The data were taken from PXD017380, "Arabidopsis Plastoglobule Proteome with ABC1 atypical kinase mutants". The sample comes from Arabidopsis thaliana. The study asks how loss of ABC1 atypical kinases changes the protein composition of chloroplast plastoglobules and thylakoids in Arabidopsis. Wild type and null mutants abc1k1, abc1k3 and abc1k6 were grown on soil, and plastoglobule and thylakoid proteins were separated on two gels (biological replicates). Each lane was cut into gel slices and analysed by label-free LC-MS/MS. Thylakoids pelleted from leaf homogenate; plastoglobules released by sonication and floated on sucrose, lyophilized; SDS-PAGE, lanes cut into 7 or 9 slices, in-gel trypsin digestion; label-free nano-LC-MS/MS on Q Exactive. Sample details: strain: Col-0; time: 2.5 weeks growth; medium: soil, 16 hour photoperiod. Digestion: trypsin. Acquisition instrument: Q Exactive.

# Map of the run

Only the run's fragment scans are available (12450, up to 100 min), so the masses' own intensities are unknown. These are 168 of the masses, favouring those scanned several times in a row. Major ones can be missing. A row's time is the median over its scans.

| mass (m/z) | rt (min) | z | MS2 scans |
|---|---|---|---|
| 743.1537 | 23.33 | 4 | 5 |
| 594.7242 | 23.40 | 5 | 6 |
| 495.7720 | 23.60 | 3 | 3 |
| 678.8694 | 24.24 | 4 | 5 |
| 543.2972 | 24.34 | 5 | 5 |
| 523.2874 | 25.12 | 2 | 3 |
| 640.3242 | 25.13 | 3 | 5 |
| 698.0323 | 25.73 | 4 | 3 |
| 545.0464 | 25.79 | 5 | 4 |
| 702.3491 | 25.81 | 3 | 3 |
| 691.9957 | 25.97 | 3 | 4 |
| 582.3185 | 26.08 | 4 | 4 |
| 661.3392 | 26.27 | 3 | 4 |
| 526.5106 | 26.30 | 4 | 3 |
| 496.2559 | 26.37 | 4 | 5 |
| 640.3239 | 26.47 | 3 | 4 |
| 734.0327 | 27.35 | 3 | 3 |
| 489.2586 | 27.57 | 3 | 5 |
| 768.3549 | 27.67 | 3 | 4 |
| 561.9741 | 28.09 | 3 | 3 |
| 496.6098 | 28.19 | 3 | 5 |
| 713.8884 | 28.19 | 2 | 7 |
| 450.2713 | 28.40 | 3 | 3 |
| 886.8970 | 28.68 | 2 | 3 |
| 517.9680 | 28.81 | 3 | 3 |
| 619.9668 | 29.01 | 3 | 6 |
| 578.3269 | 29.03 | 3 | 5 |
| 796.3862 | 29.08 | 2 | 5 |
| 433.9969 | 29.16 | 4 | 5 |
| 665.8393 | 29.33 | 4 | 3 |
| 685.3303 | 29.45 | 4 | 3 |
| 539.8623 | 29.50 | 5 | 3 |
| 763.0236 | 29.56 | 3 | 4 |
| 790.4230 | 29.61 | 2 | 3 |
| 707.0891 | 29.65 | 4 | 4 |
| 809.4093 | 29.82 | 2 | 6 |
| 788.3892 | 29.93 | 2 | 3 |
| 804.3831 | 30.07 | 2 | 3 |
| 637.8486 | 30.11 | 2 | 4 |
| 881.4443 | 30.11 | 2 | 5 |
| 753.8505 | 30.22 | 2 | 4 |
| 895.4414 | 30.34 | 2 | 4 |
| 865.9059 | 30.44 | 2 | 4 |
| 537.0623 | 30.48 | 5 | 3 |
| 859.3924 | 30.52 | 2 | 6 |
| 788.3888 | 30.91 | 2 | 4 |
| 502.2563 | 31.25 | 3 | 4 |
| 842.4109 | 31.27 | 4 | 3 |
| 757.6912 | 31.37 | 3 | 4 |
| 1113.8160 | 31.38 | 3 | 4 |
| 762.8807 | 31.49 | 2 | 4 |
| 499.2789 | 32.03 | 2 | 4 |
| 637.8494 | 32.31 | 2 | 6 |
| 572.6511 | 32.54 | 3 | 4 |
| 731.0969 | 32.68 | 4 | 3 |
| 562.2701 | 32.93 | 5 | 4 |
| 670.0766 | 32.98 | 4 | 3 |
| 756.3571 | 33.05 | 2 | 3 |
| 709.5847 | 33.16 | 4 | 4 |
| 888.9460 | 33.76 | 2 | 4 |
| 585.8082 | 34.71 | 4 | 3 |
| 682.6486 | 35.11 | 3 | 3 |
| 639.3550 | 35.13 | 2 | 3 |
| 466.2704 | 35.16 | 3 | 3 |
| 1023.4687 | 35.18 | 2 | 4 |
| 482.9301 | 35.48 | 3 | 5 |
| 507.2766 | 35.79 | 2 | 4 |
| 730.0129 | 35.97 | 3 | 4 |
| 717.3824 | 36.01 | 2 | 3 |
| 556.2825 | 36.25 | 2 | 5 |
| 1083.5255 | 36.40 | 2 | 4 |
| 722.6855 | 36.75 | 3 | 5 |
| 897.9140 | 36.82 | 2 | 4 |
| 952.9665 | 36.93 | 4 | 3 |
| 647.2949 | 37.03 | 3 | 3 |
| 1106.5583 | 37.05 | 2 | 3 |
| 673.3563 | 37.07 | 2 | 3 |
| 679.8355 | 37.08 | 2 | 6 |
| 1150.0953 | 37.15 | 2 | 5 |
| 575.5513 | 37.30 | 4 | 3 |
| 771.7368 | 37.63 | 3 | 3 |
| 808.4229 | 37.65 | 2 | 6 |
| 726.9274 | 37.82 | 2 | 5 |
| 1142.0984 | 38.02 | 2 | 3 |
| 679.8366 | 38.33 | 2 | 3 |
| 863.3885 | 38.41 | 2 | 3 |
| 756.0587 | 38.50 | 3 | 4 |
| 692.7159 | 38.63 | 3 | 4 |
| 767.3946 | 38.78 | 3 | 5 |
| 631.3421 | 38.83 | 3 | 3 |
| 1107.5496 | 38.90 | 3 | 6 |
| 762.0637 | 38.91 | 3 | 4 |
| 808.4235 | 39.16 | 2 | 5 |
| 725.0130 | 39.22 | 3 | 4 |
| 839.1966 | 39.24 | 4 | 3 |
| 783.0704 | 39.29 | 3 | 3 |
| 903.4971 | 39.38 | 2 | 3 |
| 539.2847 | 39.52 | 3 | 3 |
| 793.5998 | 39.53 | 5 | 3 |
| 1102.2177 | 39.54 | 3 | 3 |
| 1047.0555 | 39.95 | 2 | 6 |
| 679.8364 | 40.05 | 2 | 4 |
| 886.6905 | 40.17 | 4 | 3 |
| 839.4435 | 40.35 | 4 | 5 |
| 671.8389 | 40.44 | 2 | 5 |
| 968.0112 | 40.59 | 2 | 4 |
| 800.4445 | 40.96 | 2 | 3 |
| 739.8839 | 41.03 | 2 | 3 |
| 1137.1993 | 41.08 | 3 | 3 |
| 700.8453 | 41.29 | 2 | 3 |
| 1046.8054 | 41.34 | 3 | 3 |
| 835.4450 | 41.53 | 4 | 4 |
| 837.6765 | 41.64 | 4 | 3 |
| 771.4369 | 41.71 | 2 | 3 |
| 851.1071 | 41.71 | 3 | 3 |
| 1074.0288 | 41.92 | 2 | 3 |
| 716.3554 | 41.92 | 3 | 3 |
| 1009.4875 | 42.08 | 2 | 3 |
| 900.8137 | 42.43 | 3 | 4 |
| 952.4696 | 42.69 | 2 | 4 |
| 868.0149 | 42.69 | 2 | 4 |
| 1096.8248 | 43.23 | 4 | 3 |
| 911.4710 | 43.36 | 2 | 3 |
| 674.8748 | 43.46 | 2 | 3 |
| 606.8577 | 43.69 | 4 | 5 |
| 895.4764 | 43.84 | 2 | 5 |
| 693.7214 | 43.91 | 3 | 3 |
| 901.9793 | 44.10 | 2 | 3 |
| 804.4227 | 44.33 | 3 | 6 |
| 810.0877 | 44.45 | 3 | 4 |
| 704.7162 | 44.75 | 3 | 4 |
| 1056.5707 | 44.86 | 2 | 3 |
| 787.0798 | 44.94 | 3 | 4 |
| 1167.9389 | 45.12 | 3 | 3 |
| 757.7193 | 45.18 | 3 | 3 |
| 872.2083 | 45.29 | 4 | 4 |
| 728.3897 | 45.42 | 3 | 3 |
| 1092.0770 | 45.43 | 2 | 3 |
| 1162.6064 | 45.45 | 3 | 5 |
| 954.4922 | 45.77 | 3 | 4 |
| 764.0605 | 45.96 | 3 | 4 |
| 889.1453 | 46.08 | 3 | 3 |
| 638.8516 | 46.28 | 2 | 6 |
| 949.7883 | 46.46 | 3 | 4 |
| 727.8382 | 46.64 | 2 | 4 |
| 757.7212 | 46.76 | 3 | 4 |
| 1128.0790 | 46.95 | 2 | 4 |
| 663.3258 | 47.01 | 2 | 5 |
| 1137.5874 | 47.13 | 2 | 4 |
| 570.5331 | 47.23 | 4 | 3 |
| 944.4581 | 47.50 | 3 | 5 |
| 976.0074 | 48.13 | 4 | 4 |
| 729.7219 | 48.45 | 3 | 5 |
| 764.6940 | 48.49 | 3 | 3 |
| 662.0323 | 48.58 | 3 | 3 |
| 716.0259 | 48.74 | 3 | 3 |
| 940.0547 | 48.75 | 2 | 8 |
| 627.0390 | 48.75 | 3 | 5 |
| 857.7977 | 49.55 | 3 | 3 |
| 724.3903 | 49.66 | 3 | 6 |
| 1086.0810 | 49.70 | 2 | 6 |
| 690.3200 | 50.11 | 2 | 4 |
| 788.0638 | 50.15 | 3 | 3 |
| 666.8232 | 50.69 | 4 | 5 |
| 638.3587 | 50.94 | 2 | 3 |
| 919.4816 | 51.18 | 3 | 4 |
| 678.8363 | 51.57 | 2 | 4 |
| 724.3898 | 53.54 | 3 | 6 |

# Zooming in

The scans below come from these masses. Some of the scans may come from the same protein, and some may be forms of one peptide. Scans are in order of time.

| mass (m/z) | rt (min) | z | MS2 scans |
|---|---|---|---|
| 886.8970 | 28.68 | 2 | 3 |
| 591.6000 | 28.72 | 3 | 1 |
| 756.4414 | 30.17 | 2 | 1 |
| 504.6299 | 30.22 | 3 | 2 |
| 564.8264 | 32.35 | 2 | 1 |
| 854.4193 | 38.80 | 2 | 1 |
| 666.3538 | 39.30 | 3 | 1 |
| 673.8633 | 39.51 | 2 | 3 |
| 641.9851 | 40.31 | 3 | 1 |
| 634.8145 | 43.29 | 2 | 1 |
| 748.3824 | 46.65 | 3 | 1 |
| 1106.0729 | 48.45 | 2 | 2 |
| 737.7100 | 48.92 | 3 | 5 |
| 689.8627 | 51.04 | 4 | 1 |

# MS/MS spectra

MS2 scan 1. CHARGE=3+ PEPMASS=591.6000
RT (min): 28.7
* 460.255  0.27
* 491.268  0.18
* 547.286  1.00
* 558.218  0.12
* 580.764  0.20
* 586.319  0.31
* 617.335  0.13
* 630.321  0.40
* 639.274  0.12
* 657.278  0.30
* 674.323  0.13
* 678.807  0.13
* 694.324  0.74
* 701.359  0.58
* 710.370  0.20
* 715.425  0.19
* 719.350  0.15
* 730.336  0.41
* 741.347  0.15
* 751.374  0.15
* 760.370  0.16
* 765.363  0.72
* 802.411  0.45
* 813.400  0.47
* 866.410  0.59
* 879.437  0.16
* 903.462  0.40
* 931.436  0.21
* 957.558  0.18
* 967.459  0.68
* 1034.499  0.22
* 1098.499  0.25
Peptide call: NSTDASVMTTAM(+15.99)SGVER
Match probability: 0.90
Interpreted peaks: 460.26 -> y4, 547.29 -> y5, 558.22 -> b6-H2O, 630.32 -> y6-CH4SO, 694.32 -> y6, 701.36 -> y7-CH4SO, 765.36 -> y7, 802.41 -> y8-CH4SO, 866.41 -> y8, 903.46 -> y9-CH4SO, 967.46 -> y9, 1034.50 -> y10-CH4SO, 1098.50 -> y10

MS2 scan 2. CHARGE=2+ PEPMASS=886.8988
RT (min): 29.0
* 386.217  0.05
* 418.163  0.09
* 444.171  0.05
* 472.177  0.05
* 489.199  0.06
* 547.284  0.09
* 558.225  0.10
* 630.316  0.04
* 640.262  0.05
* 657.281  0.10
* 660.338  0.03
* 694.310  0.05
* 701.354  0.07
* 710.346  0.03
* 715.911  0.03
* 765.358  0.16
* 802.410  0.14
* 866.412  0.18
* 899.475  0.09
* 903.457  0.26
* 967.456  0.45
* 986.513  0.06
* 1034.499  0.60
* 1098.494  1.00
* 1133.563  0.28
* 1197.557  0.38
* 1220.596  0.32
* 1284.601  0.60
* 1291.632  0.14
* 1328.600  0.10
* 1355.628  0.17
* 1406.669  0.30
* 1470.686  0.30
The same neutral mass as scan 1, at another charge and at about the same time. The peaks in common include that scan's y5, y6, y7, y8, y9 and y10.
Peptide call: NSTDASVMTTAM(+15.99)SGVER
Match probability: 0.99
Interpreted peaks: 418.16 -> b4, 489.20 -> b5, 547.28 -> y5, 558.23 -> b6-H2O, 657.28 -> b7-H2O, 694.31 -> y6, 765.36 -> y7, 802.41 -> y8-CH4SO, 866.41 -> y8, 903.46 -> y9-CH4SO, 967.46 -> y9, 1034.50 -> y10-CH4SO, 1098.49 -> y10, 1133.56 -> y11-CH4SO, 1197.56 -> y11, 1220.60 -> y12-CH4SO, 1284.60 -> y12, 1291.63 -> y13-CH4SO, 1355.63 -> y13, 1406.67 -> y14-CH4SO

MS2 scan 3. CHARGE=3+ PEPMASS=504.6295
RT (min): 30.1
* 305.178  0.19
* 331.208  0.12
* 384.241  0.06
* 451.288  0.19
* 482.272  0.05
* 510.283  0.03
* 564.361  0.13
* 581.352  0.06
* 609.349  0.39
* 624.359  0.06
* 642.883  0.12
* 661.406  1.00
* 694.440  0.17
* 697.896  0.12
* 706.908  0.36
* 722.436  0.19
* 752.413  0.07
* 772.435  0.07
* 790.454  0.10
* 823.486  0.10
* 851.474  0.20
Peptide call: VQRPQIEPIIYR
Match probability: 0.99
Interpreted peaks: 305.18 -> b5 2+, 331.21 -> y5 2+, 384.24 -> b3, 510.28 -> QRPQ internal, 564.36 -> y4, 581.35 -> a5, 609.35 -> b5, 642.88 -> y10 2+, 661.41 -> y5, 694.44 -> a6, 697.90 -> y11-H2O 2+, 706.91 -> y11 2+, 722.44 -> b6, 772.44 -> y6-H2O, 790.45 -> y6, 823.49 -> a7, 851.47 -> b7

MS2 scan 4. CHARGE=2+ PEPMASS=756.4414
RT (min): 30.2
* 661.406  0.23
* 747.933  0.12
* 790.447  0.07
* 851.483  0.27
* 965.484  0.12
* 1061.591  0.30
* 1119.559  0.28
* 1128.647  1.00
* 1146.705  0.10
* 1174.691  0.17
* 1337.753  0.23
The same neutral mass as scan 3, at another charge and at about the same time. Shared peaks include that scan's b7, y5 and y6.
Peptide call: VQRPQIEPIIYR
Match probability: 0.99
Interpreted peaks: 661.41 -> y5, 747.93 -> p-NH3 2+, 790.45 -> y6, 851.48 -> b7, 1061.59 -> b9, 1128.65 -> y9, 1146.71 -> a10, 1174.69 -> b10, 1337.75 -> b11

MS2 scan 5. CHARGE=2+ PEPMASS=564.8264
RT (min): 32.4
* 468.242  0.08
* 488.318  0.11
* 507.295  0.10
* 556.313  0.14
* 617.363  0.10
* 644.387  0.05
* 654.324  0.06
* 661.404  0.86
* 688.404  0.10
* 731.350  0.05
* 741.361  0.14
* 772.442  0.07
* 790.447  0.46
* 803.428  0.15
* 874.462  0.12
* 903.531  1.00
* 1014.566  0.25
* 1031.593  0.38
Compared with scan 3, the neutral mass is about 383.23 Da lighter. The peaks in common include scan 3's y5 and y6. Moved by the same mass: that scan's b7 to 468.24 (b4 here).
Peptide call: PQIEPIIYR
Match probability: 0.99
Interpreted peaks: 468.24 -> b4, 507.30 -> y8-H2O 2+, 556.31 -> p-NH3 2+, 661.40 -> y5, 772.44 -> y6-H2O, 790.45 -> y6, 903.53 -> y7, 1014.57 -> y8-NH3, 1031.59 -> y8

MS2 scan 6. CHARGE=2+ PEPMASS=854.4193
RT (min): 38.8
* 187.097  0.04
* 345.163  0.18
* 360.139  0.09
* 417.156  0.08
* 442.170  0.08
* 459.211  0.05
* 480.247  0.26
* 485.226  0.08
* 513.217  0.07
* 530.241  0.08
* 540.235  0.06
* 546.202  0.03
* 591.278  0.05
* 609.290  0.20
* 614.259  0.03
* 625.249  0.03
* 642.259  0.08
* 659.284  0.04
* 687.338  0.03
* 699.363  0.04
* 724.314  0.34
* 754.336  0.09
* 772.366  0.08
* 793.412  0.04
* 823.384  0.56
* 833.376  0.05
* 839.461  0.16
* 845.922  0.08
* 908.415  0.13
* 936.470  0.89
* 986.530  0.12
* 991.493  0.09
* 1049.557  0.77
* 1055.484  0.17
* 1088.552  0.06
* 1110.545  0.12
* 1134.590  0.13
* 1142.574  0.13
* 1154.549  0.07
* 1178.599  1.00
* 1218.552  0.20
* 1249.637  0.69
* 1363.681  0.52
Peptide call: LGC(+71.04)NAELIVDEFGEK
Match probability: 0.70
Next best: anything else [0.30]
Interpreted peaks: 345.16 -> b3, 417.16 -> GC(+71.04)NA internal, 480.25 -> y4, 513.22 -> b5-NH3, 530.24 -> b5, 591.28 -> y5-H2O, 609.29 -> y5, 642.26 -> b6-NH3, 659.28 -> b6, 724.31 -> y6, 772.37 -> b7, 823.38 -> y7, 936.47 -> y8, 1049.56 -> y9, 1178.60 -> y10, 1249.64 -> y11, 1363.68 -> y12

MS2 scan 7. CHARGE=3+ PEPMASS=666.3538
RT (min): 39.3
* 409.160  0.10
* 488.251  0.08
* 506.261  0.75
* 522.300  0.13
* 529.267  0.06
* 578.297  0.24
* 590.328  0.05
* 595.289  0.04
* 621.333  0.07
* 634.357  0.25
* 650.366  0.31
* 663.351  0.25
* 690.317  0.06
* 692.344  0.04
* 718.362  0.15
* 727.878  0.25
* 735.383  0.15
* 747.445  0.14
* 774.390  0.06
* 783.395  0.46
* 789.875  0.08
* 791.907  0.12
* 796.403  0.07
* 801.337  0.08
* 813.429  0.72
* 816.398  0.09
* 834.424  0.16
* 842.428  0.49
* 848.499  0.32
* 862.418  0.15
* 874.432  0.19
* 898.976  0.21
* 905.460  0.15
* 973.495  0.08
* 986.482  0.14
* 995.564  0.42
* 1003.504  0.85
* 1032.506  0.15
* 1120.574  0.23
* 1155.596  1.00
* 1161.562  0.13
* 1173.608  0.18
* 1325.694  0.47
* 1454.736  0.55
Peptide call: SLLTQEGIC(+57.02)FTLKPDFK
Match probability: 0.99
Interpreted peaks: 409.16 -> C(+57.02)FT internal, 488.25 -> y4-H2O, 506.26 -> y4, 578.30 -> y9 2+, 634.36 -> y5, 663.35 -> y11 2+, 727.88 -> y12 2+, 747.45 -> y6, 783.40 -> y13-NH3 2+, 791.91 -> y13 2+, 842.43 -> y14 2+, 848.50 -> y7, 898.98 -> y15 2+, 995.56 -> y8, 1155.60 -> y9, 1325.69 -> y11, 1454.74 -> y12

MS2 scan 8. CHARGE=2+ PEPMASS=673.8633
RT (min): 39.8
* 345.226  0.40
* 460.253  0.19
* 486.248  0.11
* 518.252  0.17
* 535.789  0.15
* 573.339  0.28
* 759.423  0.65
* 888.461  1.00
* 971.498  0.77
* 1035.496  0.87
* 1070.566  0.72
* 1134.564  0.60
Peptide call: VLVM(+15.99)EWIDGIR
Match probability: 0.99
Interpreted peaks: 345.23 -> y3, 460.25 -> y4, 518.25 -> y8 2+, 573.34 -> y5, 759.42 -> y6, 888.46 -> y7, 971.50 -> y8-CH4SO, 1035.50 -> y8, 1070.57 -> y9-CH4SO, 1134.56 -> y9

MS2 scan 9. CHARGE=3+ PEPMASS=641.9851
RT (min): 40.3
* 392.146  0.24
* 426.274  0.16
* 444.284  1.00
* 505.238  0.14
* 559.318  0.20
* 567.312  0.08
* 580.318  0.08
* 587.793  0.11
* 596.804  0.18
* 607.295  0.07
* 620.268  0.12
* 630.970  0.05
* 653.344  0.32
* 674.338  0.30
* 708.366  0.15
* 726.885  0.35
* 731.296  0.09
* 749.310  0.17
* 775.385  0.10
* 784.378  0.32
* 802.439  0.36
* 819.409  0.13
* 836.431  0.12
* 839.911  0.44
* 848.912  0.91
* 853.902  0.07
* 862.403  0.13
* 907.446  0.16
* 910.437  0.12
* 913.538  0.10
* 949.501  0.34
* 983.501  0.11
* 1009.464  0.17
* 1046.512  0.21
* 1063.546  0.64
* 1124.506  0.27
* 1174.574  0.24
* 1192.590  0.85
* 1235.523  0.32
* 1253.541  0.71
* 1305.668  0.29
Peptide call: NIEDFLENFKDDPTVK
Match probability: 0.99
Interpreted peaks: 392.15 -> EDF internal, 426.27 -> y4-H2O, 444.28 -> y4, 559.32 -> y5, 587.79 -> y10-H2O 2+, 596.80 -> y10 2+, 653.34 -> y11 2+, 674.34 -> y6, 726.89 -> y12 2+, 775.39 -> y13-H2O 2+, 784.38 -> y13 2+, 802.44 -> y7, 839.91 -> y14-H2O 2+, 848.91 -> y14 2+, 949.50 -> y8, 1046.51 -> y9-NH3, 1063.55 -> y9, 1174.57 -> y10-H2O, 1192.59 -> y10, 1305.67 -> y11

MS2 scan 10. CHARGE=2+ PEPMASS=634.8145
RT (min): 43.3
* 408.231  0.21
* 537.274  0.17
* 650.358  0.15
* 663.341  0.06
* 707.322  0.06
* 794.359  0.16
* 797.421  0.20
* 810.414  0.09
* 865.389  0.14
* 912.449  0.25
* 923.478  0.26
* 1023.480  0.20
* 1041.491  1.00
Against scan 9, the neutral mass is about 655.32 Da lighter. Shifted by that mass: that scan's y9 to 408.23 (y3 here), y10 to 537.27 (y4 here), y11 to 650.36 (y5 here).
Peptide call: NIEDFLENFK
Match probability: 0.99
Interpreted peaks: 408.23 -> y3, 537.27 -> y4, 650.36 -> y5, 797.42 -> y6, 912.45 -> y7, 1023.48 -> y8-H2O, 1041.49 -> y8

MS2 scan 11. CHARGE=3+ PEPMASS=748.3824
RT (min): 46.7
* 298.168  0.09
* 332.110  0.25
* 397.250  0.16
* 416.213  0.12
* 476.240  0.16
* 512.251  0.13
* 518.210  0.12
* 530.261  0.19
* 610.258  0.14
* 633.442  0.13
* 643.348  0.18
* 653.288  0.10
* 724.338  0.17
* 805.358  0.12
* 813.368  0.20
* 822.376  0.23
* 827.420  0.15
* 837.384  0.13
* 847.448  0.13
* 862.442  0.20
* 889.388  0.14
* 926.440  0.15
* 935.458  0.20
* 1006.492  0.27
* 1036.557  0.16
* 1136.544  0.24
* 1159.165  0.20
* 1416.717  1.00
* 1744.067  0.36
Peptide call: DTDVSPIVPALEAIW(+31.99)QNSAGK
Match probability: 0.40
Next best: anything else [0.60]
Interpreted peaks: 332.11 -> b3, 476.24 -> y5, 518.21 -> b5, 805.36 -> y7-NH3, 822.38 -> y7, 827.42 -> b8, 935.46 -> y8, 1006.49 -> y9, 1416.72 -> y13

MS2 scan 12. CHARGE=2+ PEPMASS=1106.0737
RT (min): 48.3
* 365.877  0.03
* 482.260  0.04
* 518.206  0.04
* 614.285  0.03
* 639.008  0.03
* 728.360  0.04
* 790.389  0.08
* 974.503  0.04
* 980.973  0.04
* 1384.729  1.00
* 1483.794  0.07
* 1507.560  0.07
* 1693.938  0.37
Peptide call: DTDVSPIVPALEAIWQNSAGK
Match probability: 0.90
Interpreted peaks: 482.26 -> PALEA internal, 518.21 -> b5, 728.36 -> b7, 790.39 -> y7, 974.50 -> y9, 1384.73 -> y13, 1483.79 -> y14, 1693.94 -> y16

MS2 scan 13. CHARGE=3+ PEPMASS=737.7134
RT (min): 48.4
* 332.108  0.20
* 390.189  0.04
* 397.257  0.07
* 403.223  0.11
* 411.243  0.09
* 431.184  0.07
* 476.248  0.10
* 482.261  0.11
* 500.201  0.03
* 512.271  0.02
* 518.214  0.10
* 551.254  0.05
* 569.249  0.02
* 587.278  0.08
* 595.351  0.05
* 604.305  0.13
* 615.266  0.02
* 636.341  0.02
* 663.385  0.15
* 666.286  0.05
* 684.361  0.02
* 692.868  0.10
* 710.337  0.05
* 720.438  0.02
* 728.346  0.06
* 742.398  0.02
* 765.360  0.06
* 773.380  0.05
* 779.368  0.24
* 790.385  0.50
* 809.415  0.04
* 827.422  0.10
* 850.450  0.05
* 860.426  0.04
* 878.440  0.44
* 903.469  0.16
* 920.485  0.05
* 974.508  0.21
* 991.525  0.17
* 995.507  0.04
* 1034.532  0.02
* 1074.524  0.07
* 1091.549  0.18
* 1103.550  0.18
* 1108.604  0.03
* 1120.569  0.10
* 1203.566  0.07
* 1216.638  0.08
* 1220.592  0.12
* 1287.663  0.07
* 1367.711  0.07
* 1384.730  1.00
Same neutral mass as scan 12, at another charge and at about the same time. Recurring here: that scan's b5, b7, y7, y9 and y13.
Peptide call: DTDVSPIVPALEAIWQNSAGK
Match probability: 0.90
Interpreted peaks: 332.11 -> b3, 431.18 -> b4, 476.25 -> y5, 482.26 -> PALEA internal, 500.20 -> b5-H2O, 518.21 -> b5, 587.28 -> y6-NH3, 604.31 -> y6, 615.27 -> b6, 684.36 -> y13-NH3 2+, 692.87 -> y13 2+, 710.34 -> b7-H2O, 728.35 -> b7, 742.40 -> y14 2+, 790.39 -> y7, 809.42 -> b8-H2O, 827.42 -> b8, 903.47 -> y8, 974.51 -> y9, 995.51 -> b10, 1103.55 -> y10, 1108.60 -> b11, 1216.64 -> y11, 1287.66 -> y12, 1367.71 -> y13-NH3, 1384.73 -> y13
Probable second peptide in the scan: LGEHNIDVLEGNEQFINAAK (3+), giving 663.39 -> y6, 779.37 -> b7, 878.44 -> b8, 920.49 -> y8, 991.53 -> b9, 1034.53 -> y9, 1091.55 -> y10, 1120.57 -> b10, 1220.59 -> y11

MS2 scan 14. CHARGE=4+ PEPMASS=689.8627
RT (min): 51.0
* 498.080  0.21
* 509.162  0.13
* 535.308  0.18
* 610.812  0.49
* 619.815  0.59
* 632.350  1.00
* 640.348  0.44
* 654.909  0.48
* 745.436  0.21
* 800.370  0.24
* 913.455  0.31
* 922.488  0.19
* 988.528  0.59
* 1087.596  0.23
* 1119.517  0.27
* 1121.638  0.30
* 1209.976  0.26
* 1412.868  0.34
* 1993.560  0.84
Peptide call: LVEDEVDIPTLAM(+15.99)QVVQDLPNVFR
Match probability: 0.90
Interpreted peaks: 535.31 -> y4, 632.35 -> y5, 745.44 -> y6, 800.37 -> b7, 913.46 -> b8, 922.49 -> y16 2+, 988.53 -> y8, 1087.60 -> y9

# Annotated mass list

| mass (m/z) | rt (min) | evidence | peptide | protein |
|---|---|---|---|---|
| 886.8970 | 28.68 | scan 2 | NSTDASVMTTAM(+15.99)SGVER | ABC1K1 |
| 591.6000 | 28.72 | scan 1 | NSTDASVMTTAM(+15.99)SGVER | ABC1K1 |
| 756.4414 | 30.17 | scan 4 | VQRPQIEPIIYR | ABC1K1 |
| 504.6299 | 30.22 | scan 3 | VQRPQIEPIIYR | ABC1K1 |
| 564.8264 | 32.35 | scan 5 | PQIEPIIYR | ABC1K1 |
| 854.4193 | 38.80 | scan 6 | LGC(+71.04)NAELIVDEFGEK (uncertain) | ABC1K1, if the peptide is right |
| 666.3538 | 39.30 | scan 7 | SLLTQEGIC(+57.02)FTLKPDFK | ABC1K1 |
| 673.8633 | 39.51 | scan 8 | VLVM(+15.99)EWIDGIR | ABC1K1 |
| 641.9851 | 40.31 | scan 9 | NIEDFLENFKDDPTVK | ABC1K1 |
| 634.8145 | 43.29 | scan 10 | NIEDFLENFK | ABC1K1 |
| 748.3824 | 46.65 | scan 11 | DTDVSPIVPALEAIW(+31.99)QNSAGK (only a guess) | ABC1K1, if the peptide is right |
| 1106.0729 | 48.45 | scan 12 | DTDVSPIVPALEAIWQNSAGK | ABC1K1 |
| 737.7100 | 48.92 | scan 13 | DTDVSPIVPALEAIWQNSAGK | ABC1K1 |
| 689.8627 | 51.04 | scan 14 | LVEDEVDIPTLAM(+15.99)QVVQDLPNVFR | ABC1K1 |

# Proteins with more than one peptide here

- Scans 1, 2, 3, 4, 5, 7, 8, 9, 10, 12, 13 and 14: 9 peptides of Protein ACTIVITY OF BC1 COMPLEX KINASE 1, chloroplastic (ABC1K1, Q8RWG1). These scans cover residues 70-86, 266-277, 324-339, 352-362, 461-481, 516-532 and 645-668 of its 682 residues. Scans 6 and 11 may belong here too.